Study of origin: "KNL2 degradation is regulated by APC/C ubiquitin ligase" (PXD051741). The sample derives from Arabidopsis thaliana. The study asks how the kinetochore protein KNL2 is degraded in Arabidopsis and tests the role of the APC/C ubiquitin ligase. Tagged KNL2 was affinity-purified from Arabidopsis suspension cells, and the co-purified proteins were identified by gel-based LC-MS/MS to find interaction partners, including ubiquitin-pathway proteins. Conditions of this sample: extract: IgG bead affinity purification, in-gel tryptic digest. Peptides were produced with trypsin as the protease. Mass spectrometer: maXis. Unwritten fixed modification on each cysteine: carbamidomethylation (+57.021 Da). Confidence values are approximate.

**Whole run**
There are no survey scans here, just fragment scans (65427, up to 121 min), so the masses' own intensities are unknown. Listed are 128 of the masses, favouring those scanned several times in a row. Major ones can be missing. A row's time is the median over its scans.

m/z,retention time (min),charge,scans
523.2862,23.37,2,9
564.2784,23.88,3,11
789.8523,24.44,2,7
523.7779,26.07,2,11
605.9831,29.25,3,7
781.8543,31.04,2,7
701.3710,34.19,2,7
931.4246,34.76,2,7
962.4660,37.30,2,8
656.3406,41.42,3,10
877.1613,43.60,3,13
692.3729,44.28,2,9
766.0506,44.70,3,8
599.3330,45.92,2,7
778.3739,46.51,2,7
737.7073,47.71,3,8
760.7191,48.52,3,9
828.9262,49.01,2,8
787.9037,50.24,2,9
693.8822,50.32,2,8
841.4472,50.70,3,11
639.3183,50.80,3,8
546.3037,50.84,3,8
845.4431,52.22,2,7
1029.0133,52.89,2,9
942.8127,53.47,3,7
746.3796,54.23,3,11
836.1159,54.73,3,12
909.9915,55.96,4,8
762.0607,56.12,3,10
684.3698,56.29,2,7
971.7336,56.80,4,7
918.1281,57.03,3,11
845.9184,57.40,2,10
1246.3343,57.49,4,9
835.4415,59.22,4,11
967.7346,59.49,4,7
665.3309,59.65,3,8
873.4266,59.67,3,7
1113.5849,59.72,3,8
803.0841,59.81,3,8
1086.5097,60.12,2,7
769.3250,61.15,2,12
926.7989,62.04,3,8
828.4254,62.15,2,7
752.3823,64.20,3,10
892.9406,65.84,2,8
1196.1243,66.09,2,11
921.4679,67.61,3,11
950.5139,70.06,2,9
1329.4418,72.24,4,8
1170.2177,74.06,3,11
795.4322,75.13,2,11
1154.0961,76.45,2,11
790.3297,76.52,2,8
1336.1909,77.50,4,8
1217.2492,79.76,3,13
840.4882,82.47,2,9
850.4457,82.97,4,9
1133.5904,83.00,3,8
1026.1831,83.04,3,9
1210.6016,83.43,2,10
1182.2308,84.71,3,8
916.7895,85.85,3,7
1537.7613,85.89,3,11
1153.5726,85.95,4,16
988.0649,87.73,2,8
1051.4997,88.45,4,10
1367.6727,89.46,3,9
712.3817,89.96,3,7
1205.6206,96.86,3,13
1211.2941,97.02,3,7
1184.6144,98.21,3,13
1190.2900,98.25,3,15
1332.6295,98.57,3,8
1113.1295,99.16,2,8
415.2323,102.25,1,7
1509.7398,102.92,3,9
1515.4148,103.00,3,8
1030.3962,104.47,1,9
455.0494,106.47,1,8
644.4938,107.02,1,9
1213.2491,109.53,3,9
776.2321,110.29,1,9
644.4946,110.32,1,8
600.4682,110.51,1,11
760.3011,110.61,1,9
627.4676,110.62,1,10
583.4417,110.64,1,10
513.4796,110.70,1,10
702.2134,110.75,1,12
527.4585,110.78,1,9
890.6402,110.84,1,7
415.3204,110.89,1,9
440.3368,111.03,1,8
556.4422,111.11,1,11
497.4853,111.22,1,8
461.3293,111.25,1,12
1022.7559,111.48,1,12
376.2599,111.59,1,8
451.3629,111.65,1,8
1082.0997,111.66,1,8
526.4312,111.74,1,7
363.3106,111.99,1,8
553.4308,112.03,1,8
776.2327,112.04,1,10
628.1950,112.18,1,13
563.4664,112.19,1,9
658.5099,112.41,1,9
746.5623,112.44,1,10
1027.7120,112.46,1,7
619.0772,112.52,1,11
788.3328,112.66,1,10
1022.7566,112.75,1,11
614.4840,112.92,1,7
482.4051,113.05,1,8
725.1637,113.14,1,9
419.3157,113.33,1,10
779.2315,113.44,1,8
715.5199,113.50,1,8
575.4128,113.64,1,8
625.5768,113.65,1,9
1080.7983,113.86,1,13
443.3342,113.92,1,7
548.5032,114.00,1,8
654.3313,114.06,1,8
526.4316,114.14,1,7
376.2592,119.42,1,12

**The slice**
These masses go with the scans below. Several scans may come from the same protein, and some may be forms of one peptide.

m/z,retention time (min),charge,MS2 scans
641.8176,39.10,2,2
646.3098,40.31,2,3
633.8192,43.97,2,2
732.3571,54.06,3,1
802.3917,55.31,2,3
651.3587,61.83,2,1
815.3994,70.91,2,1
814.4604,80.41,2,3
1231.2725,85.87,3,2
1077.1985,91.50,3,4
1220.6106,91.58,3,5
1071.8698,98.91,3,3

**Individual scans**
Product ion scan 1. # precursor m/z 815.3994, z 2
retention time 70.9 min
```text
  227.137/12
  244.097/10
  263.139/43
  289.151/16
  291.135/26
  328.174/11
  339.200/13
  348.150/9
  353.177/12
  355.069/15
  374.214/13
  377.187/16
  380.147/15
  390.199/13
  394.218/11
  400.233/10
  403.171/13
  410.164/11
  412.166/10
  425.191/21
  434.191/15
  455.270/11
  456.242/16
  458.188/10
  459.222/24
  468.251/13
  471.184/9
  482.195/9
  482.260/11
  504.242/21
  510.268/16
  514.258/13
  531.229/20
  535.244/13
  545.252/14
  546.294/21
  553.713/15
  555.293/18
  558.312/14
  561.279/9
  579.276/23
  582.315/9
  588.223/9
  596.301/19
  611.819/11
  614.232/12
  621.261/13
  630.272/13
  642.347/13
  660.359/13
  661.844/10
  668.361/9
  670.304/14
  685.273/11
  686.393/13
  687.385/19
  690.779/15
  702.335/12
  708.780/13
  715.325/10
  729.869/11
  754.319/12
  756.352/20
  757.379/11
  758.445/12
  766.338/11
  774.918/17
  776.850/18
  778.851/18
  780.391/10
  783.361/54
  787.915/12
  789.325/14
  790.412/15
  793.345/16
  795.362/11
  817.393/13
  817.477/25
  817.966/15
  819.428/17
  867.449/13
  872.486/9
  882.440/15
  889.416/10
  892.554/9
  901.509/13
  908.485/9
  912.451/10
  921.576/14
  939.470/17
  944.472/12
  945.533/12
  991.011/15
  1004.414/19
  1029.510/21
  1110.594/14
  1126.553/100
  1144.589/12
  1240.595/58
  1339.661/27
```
Likeliest peptide: [Delta:H(2)C(2)]-TYVNPFVTFTDSGR
Estimated confidence: good, 85%
Not ruled out: none
From: Protein transport protein SEC24 A (SEC24A, Q9SFU0)
Marked peaks: 434.191 is y4, 535.244 is y5 +T, 783.361 is y7 +TF, 882.440 is y8 +V, 1029.510 is y9 +F, 1126.553 is y10 +P, 1240.595 is y11 +N, 1339.661 is y12 +V, 291.135 is b2 +[Delta:H(2)C(2)]-TY, 390.199 is b3 +V, 504.242 is b4 +N, 766.338 is y7-NH3, 263.139 is a2

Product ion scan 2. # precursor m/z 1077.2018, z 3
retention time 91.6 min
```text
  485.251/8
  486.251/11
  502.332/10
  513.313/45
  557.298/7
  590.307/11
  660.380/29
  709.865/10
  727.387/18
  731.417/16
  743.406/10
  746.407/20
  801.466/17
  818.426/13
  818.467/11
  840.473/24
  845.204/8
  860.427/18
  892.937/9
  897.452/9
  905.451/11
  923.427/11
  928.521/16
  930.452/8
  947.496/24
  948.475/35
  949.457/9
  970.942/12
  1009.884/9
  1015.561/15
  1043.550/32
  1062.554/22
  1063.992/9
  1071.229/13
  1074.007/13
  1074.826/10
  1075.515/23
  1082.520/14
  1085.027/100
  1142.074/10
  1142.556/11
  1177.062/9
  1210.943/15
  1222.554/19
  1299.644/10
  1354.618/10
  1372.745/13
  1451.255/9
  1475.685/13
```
Likeliest peptide: TVVDAFLDSLPLM[Oxidation]FQDNFNVESAFGPALR
Estimated confidence: good, 90%
Not ruled out: none
From: Protein transport protein SEC24 A (SEC24A, Q9SFU0)
Marked peaks: 513.313 is y5, 660.380 is y6 +F, 731.417 is y7 +A, 818.467 is y8 +S, 947.496 is y9 +E, 1085.027 is y19²⁺, 486.251 is b5, 746.407 is b7 +FL, 948.475 is b9 +DS, 897.452 is y16-H2O²⁺, 970.942 is y17-H2O²⁺, 930.452 is b9-H2O, 1043.550 is b10-H2O

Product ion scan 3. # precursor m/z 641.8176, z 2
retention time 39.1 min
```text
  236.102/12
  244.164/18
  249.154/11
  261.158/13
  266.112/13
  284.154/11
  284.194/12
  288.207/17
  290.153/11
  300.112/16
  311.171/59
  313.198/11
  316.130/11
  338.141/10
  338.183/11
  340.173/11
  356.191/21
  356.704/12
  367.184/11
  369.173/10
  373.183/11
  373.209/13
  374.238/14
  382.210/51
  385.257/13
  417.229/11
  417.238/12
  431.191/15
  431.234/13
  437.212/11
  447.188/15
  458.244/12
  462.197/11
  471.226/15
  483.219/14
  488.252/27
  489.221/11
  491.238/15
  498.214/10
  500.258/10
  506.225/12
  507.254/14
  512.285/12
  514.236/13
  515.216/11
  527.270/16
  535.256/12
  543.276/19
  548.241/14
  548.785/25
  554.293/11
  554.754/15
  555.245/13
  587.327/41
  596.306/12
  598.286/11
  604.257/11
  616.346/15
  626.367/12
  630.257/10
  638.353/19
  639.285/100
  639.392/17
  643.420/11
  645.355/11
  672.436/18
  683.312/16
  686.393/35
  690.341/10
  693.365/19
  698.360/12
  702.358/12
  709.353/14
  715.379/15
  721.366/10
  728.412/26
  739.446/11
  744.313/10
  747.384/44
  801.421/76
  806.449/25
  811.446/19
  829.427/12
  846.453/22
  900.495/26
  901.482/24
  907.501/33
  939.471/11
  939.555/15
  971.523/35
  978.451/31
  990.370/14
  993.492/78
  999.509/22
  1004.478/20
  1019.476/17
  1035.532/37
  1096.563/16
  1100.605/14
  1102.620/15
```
Likeliest peptide: AAFM[Oxidation]VMNQLGGK
Estimated confidence: good, 90%
Not ruled out: none
From: Protein transport protein SEC24 A (SEC24A, Q9SFU0)
Marked peaks: 261.158 is y3 +GGK, 374.238 is y4 +L, 616.346 is y6 +NQ, 747.384 is y7 +M, 846.453 is y8 +V, 993.492 is y9 +M[Oxidation], 290.153 is b3 +AAF, 829.427 is y8-NH3, 1004.478 is b9-H2O

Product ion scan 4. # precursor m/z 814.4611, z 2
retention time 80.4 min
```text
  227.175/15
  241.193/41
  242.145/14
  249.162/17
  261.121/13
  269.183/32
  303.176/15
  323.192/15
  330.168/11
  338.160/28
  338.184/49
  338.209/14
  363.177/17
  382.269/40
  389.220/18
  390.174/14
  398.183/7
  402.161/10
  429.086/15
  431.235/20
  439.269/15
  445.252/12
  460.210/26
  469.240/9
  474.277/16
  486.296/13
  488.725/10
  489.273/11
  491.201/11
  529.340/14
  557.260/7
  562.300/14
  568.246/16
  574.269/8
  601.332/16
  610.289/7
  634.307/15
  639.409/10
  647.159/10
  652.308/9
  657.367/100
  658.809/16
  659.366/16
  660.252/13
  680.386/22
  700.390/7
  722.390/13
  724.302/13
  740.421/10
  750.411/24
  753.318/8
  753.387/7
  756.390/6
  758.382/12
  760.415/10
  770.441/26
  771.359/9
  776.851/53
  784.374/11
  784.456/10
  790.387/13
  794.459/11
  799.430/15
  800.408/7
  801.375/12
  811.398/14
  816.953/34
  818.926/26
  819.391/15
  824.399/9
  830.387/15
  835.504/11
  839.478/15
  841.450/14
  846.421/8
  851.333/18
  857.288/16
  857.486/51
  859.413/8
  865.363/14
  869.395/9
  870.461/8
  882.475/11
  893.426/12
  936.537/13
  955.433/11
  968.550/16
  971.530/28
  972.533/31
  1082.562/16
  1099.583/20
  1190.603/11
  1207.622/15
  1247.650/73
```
Likeliest peptide: [Acetyl]-LLIFQNSLPSLGAGR
Estimated confidence: good, 85%
Not ruled out: none
From: Protein transport protein SEC24 A (SEC24A, Q9SFU0)
Marked peaks: 303.176 is y3 +AGR, 657.367 is y7, 770.441 is y8 +L, 857.486 is y9 +S, 971.530 is y10 +N, 1099.583 is y11 +Q, 680.386 is y13²⁺ +IF, 269.183 is b2 +[Acetyl]-LL, 382.269 is b3 +I, 529.340 is b4 +F, 839.478 is y9-H2O, 1082.562 is y11-NH3, 841.450 is b7-NH3, 241.193 is a2, 389.220 is internal-IFQ, 390.174 is internal-FQN, 972.533 is y10 iso1

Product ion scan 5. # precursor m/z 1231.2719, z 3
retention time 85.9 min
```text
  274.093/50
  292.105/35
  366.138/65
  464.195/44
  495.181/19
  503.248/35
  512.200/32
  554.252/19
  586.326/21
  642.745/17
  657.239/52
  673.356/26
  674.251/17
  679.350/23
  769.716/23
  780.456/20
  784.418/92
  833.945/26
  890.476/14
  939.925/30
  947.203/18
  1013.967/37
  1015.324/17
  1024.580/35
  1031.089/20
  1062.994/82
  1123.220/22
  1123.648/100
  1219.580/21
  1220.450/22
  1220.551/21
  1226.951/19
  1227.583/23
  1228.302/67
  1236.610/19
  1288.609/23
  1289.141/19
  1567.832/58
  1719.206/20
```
Likeliest peptide: SSLSQPQM[Oxidation]M[Oxidation]VVSDLDDIFVPLPDDLLVNLSESR
Estimated confidence: tentative, 60%
Not ruled out: none
From: Protein transport protein SEC24 A (SEC24A, Q9SFU0), if the peptide is right
Marked peaks: 679.350 is y12²⁺, 1567.832 is y14 +PL, 784.418 is y14²⁺, 833.945 is y15²⁺ +V, 1236.610 is y22²⁺, 503.248 is b5, 1220.551 is b11

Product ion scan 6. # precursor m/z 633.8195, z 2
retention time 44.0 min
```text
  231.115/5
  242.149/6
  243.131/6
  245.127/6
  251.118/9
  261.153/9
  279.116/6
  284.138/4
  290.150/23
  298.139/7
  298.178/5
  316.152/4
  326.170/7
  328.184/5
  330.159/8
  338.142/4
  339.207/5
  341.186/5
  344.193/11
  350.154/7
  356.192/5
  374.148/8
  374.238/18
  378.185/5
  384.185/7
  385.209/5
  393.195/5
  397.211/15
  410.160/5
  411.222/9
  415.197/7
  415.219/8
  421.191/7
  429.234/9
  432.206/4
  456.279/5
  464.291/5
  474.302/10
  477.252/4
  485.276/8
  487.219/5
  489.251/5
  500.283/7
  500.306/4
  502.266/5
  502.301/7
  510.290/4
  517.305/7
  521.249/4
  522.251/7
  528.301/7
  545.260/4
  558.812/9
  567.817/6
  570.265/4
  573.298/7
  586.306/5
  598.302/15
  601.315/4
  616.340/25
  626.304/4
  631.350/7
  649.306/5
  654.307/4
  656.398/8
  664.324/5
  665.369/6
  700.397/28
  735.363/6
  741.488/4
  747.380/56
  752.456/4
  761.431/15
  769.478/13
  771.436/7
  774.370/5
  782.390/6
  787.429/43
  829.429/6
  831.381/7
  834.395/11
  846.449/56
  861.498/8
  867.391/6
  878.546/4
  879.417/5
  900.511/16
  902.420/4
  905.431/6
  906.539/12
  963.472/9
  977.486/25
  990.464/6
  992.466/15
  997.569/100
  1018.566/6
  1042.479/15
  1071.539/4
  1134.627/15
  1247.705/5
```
Relative to scan 3, the neutral mass is about 16.00 Da lighter. The peaks in common include scan 3's b3, y3, y4, y6, y7 and y8. Shifted by that mass: that scan's y9 to 977.486.
Likeliest peptide: AAFMVMNQLGGK
Estimated confidence: firm, 99%
Not ruled out: none
From: Protein transport protein SEC24 A (SEC24A, Q9SFU0)
Marked peaks: 261.153 is y3 +GGK, 374.238 is y4 +L, 502.301 is y5 +Q, 616.340 is y6 +N, 747.380 is y7 +M, 846.449 is y8 +V, 977.486 is y9 +M, 489.251 is y9²⁺, 598.302 is y11²⁺ +AF, 290.150 is b3 +AAF, 421.191 is b4 +M, 485.276 is y5-NH3, 829.429 is y8-NH3, 415.219 is y8-NH3²⁺, 393.195 is a4, 350.154 is internal-AFM, 356.192 is internal-NQL, 374.148 is internal-MNQ, 378.185 is internal-FMV

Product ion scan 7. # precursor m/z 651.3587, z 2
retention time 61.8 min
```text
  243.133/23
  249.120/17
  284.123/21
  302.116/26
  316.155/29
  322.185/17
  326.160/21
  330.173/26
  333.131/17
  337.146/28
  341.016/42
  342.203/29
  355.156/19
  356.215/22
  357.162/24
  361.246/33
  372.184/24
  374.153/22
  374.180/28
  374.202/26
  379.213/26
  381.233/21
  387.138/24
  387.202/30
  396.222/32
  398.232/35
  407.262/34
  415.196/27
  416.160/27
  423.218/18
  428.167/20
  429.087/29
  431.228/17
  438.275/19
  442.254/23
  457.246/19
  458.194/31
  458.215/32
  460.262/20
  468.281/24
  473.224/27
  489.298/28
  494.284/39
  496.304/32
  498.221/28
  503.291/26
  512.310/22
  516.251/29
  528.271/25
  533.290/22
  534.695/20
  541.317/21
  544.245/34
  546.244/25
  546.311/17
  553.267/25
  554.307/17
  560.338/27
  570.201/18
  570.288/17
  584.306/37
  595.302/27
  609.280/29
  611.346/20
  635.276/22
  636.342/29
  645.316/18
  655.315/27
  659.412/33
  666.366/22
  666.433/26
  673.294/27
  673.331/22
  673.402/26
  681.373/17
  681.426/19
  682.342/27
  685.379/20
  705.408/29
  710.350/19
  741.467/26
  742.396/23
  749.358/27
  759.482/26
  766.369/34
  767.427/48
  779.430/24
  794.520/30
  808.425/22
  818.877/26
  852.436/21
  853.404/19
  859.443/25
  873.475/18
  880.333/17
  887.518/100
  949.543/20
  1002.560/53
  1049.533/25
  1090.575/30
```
Likeliest peptide: [Delta:H(2)C(2)]-SGMLEVVAQTIK
Estimated confidence: tentative, 40%
Not ruled out: none
From: Protein transport protein SEC24 A (SEC24A, Q9SFU0), if the peptide is right
Marked peaks: 361.246 is y3 +TIK, 489.298 is y4 +Q, 560.338 is y5 +A, 659.412 is y6 +V, 887.518 is y8 +EV, 302.116 is b3 +[Delta:H(2)C(2)]-SGM, 415.196 is b4 +L, 544.245 is b5 +E, 516.251 is a5

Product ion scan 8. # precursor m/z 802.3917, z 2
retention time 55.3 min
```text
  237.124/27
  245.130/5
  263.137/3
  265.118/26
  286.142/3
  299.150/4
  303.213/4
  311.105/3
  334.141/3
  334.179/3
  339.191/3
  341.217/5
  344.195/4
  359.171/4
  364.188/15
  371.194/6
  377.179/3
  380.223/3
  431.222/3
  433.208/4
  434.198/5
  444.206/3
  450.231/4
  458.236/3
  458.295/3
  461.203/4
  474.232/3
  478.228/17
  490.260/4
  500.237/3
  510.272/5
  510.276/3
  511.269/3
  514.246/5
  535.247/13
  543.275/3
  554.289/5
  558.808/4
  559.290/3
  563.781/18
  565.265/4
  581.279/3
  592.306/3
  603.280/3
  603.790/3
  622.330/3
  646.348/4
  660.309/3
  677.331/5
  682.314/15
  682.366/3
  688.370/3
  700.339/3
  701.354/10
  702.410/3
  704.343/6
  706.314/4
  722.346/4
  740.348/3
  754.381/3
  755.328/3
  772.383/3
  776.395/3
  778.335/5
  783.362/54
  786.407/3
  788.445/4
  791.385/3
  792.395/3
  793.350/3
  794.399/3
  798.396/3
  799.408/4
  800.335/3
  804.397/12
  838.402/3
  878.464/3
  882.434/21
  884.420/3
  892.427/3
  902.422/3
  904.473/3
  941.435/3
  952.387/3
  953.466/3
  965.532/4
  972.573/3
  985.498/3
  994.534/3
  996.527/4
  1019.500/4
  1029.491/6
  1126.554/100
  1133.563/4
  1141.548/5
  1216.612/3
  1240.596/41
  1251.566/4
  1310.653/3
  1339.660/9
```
Relative to scan 1, this peptide measures about 26.02 Da lighter. Shared peaks include that scan's y4, y5, y7, y8, y9, y10, y11 and y12. Moved by the same mass: that scan's b2 to 265.118, b3 to 364.188, b4 to 478.228.
Likeliest peptide: TYVNPFVTFTDSGR
Estimated confidence: firm, 99%
Not ruled out: none
From: Protein transport protein SEC24 A (SEC24A, Q9SFU0)
Marked peaks: 434.198 is y4, 535.247 is y5 +T, 682.314 is y6 +F, 783.362 is y7 +T, 882.434 is y8 +V, 1029.491 is y9 +F, 1126.554 is y10 +P, 563.781 is y10²⁺, 1240.596 is y11 +N, 1339.660 is y12 +V, 265.118 is b2 +TY, 364.188 is b3 +V, 478.228 is b4 +N, 722.346 is b6 +PF, 433.208 is y8-NH3²⁺, 461.203 is b4-NH3, 704.343 is b6-H2O, 804.397 is b7-NH3, 237.124 is a2, 450.231 is a4, 245.130 is internal-PF, 263.137 is internal-YV, 344.195 is internal-PFV, 359.171 is internal-NPF, 377.179 is internal-YVN, 458.236 is internal-VNPF, 474.232 is internal-YVNP

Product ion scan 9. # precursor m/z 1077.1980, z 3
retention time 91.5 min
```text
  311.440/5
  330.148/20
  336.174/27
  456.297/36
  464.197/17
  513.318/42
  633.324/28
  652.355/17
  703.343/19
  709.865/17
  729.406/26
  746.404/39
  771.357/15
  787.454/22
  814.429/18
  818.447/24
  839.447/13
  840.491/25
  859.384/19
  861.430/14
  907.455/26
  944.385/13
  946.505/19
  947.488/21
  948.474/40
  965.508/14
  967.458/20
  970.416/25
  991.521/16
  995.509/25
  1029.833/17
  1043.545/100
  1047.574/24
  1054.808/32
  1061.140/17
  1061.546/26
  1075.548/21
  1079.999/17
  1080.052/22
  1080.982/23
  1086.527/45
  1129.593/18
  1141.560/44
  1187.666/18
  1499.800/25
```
The same precursor as scan 2 and at about the same time. Recurring here: that scan's b7, y5 and y9.
Likeliest peptide: TVVDAFLDSLPLM[Oxidation]FQDNFNVESAFGPALR
Estimated confidence: good, 90%
Not ruled out: none
From: Protein transport protein SEC24 A (SEC24A, Q9SFU0)
Marked peaks: 513.318 is y5, 818.447 is y8 +SAF, 947.488 is y9 +E, 1141.560 is y20²⁺, 633.324 is b6, 746.404 is b7 +L, 861.430 is b8 +D, 1061.546 is b10 +SL, 1043.545 is b10-H2O

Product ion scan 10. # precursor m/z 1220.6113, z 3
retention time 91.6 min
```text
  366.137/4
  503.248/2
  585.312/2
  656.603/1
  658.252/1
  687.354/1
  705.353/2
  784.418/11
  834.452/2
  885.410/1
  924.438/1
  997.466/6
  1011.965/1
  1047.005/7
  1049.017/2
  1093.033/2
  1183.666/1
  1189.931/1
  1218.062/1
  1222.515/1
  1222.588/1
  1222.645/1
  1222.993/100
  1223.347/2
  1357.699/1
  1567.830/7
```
Likeliest peptide: SSLSQPQMMVVSDLDDIFVPLPDDLLVNLSESR
Estimated confidence: tentative, 60%
Not ruled out: none
From: Protein transport protein SEC24 A (SEC24A, Q9SFU0), if the peptide is right
Marked peaks: 705.353 is y6, 1357.699 is y12, 1567.830 is y14 +PL, 784.418 is y14²⁺, 503.248 is b5

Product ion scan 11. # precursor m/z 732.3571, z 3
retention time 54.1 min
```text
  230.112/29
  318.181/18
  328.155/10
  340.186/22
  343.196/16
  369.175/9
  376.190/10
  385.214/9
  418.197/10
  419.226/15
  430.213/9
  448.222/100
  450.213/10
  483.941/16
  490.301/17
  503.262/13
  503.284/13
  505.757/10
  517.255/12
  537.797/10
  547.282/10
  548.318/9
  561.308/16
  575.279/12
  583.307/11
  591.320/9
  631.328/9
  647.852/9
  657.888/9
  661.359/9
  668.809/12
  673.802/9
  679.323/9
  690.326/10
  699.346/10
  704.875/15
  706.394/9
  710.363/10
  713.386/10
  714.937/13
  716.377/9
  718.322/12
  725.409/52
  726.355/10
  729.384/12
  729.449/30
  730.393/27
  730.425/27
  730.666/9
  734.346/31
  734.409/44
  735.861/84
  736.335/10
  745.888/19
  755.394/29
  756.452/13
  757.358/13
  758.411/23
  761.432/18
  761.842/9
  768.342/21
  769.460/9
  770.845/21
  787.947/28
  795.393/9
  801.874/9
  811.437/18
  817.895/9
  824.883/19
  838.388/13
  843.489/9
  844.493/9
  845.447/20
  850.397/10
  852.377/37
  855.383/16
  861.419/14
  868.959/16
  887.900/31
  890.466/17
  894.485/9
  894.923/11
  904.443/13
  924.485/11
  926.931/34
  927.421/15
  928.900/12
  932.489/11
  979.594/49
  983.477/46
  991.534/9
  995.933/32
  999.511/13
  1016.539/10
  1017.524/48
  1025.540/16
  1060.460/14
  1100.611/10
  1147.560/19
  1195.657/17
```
Likeliest peptide: TQIGFITYDSTLHFYNM[Oxidation]K
Estimated confidence: good, 90%
Not ruled out: none
From: Protein transport protein SEC24 A (SEC24A, Q9SFU0)
Marked peaks: 718.322 is y5, 855.383 is y6 +H, 768.342 is y12²⁺, 824.883 is y13²⁺ +I, 926.931 is y15²⁺ +GF, 983.477 is y16²⁺ +I, 230.112 is b2 +TQ, 343.196 is b3 +I, 547.282 is b5 +GF, 761.432 is b7 +IT, 924.485 is b8 +Y, 726.355 is precursor-H2O³⁺

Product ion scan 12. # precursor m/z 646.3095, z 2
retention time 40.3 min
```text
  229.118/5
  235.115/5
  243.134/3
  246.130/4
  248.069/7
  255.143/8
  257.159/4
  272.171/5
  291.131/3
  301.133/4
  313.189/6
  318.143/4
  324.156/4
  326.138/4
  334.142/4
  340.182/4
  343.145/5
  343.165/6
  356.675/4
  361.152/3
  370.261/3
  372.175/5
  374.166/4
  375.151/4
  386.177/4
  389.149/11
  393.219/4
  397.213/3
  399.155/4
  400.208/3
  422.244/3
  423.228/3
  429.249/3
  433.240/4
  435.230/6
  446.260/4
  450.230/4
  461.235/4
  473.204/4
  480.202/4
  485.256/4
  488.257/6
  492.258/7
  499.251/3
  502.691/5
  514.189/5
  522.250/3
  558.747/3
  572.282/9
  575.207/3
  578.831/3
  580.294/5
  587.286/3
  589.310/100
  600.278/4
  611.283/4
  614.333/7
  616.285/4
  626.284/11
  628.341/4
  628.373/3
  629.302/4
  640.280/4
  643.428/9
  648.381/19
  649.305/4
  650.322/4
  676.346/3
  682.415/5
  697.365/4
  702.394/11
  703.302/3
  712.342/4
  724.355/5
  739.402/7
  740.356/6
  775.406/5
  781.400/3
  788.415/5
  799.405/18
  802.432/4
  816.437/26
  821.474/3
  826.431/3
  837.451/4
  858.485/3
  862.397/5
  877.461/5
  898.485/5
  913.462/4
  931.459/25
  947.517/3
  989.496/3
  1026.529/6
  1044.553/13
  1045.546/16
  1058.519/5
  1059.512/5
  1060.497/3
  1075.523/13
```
Likeliest peptide: SCLDNLPGYPR
Estimated confidence: firm, 99%
Not ruled out: none
From: Protein transport protein SEC24 A (SEC24A, Q9SFU0)
Marked peaks: 272.171 is y2 +PR, 435.230 is y3 +Y, 492.258 is y4 +G, 589.310 is y5 +P, 702.394 is y6 +L, 816.437 is y7 +N, 931.459 is y8 +D, 1044.553 is y9 +L, 248.069 is b2 +SC, 361.152 is b3 +L, 703.302 is b6 +DNL, 255.143 is y2-NH3, 572.282 is y5-NH3, 799.405 is y7-NH3, 400.208 is y7-NH3²⁺, 913.462 is y8-H2O, 1026.529 is y9-H2O, 343.145 is b3-H2O, 318.143 is internal-PGY, 389.149 is internal-CLD

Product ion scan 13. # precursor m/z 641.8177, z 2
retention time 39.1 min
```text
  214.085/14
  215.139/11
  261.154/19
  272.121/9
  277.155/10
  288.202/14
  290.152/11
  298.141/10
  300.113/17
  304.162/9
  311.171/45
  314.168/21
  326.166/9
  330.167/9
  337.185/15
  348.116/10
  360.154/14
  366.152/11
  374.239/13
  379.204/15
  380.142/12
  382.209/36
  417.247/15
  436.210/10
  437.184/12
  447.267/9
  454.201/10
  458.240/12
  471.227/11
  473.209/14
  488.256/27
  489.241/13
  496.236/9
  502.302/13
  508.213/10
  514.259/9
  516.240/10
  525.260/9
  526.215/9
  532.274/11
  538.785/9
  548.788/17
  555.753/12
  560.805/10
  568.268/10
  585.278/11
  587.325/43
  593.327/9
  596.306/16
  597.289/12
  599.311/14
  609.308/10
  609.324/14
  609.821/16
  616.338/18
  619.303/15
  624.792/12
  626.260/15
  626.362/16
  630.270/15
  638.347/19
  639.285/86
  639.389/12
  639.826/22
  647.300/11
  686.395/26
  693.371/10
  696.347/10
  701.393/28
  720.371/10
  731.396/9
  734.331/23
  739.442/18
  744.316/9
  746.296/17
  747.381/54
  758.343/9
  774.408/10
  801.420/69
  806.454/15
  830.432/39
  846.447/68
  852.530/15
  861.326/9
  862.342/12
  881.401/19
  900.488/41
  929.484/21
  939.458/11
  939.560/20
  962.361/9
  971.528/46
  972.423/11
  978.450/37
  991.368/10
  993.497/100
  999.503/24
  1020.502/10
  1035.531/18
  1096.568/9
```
Same precursor as scan 3 and at about the same time. The peaks in common include scan 3's b3, y3, y4, y6, y7, y8 and y9.
Likeliest peptide: AAFM[Oxidation]VMNQLGGK
Estimated confidence: firm, 99%
Not ruled out: none
From: Protein transport protein SEC24 A (SEC24A, Q9SFU0)
Marked peaks: 261.154 is y3 +GGK, 374.239 is y4 +L, 502.302 is y5 +Q, 616.338 is y6 +N, 747.381 is y7 +M, 846.447 is y8 +V, 993.497 is y9 +M[Oxidation], 290.152 is b3 +AAF, 437.184 is b4 +M[Oxidation], 599.311 is y6-NH3, 929.484 is y9-CH4SO, 609.821 is precursor-CH4SO²⁺

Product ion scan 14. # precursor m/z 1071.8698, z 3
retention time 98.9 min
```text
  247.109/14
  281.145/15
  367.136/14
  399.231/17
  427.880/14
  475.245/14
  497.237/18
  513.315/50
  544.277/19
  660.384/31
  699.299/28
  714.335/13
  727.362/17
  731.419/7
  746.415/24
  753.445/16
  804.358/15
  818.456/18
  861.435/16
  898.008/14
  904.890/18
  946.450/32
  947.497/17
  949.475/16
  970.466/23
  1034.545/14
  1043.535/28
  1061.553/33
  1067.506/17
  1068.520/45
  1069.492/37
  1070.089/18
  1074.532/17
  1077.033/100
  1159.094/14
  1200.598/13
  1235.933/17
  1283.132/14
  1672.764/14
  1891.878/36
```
Compared with scan 9, this peptide measures about 15.98 Da lighter. Shared peaks include scan 9's b7, b8, b10, y5, y8 and y9.
Likeliest peptide: TVVDAFLDSLPLMFQDNFNVESAFGPALR
Estimated confidence: good, 90%
Not ruled out: none
From: Protein transport protein SEC24 A (SEC24A, Q9SFU0)
Marked peaks: 513.315 is y5, 660.384 is y6 +F, 731.419 is y7 +A, 818.456 is y8 +S, 947.497 is y9 +E, 1077.033 is y19²⁺, 746.415 is b7, 861.435 is b8 +D, 1061.553 is b10 +SL, 1068.520 is y19-NH3²⁺, 1043.535 is b10-H2O

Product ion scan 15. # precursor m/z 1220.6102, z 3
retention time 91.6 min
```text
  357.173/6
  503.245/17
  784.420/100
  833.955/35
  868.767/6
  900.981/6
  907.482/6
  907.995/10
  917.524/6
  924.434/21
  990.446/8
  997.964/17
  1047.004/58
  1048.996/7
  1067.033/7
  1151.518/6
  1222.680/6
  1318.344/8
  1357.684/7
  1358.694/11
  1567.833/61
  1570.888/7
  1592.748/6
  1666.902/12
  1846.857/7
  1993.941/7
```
Likeliest peptide: SSLSQPQMMVVSDLDDIFVPLPDDLLVNLSESR
Estimated confidence: tentative, 60%
Not ruled out: none
From: Protein transport protein SEC24 A (SEC24A, Q9SFU0), if the peptide is right
Marked peaks: 1567.833 is y14, 784.420 is y14²⁺, 1666.902 is y15 +V, 833.955 is y15²⁺, 907.482 is y16²⁺ +F, 503.245 is b5, 990.446 is b9, 1846.857 is b17, 1993.941 is b18 +F

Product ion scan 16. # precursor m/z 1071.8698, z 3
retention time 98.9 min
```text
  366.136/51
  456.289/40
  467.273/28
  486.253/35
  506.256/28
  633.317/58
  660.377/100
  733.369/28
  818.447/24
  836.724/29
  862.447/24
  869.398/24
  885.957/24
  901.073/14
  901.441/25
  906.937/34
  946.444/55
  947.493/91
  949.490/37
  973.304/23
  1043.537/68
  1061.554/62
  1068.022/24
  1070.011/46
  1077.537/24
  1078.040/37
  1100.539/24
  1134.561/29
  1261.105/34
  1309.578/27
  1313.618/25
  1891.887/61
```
Same precursor as scan 14 and at about the same time. Recurring here: that scan's b10, y6, y8 and y9.
Likeliest peptide: TVVDAFLDSLPLMFQDNFNVESAFGPALR
Estimated confidence: good, 90%
Not ruled out: none
From: Protein transport protein SEC24 A (SEC24A, Q9SFU0)
Marked peaks: 456.289 is y4, 660.377 is y6 +FG, 818.447 is y8 +SA, 947.493 is y9 +E, 486.253 is b5, 633.317 is b6 +F, 1061.554 is b10, 1068.022 is y19-H2O²⁺, 1043.537 is b10-H2O

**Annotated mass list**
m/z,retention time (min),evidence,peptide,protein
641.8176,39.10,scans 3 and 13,AAFM[Oxidation]VMNQLGGK,SEC24A
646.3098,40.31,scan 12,SCLDNLPGYPR,SEC24A
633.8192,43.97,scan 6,AAFMVMNQLGGK,SEC24A
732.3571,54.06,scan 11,TQIGFITYDSTLHFYNM[Oxidation]K,SEC24A
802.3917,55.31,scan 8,TYVNPFVTFTDSGR,SEC24A
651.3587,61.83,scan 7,[Delta:H(2)C(2)]-SGMLEVVAQTIK (only a guess),"SEC24A, if the peptide is right"
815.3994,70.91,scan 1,[Delta:H(2)C(2)]-TYVNPFVTFTDSGR,SEC24A
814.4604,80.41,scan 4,[Acetyl]-LLIFQNSLPSLGAGR,SEC24A
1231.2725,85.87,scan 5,SSLSQPQM[Oxidation]M[Oxidation]VVSDLDDIFVPLPDDLLVNLSESR (uncertain),"SEC24A, if the peptide is right"
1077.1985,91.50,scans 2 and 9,TVVDAFLDSLPLM[Oxidation]FQDNFNVESAFGPALR,SEC24A
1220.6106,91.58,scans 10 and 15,SSLSQPQMMVVSDLDDIFVPLPDDLLVNLSESR (uncertain),"SEC24A, if the peptide is right"
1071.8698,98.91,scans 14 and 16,TVVDAFLDSLPLMFQDNFNVESAFGPALR,SEC24A

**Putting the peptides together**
- Scans 1, 2, 3, 4, 6, 8, 9, 11, 12, 13, 14 and 16: 6 peptides of Protein transport protein SEC24 A (SEC24A, Q9SFU0). These scans cover residues 376-389, 473-501 and 535-590 of its 1038 residues. Scans 5, 7, 10 and 15 may belong here too.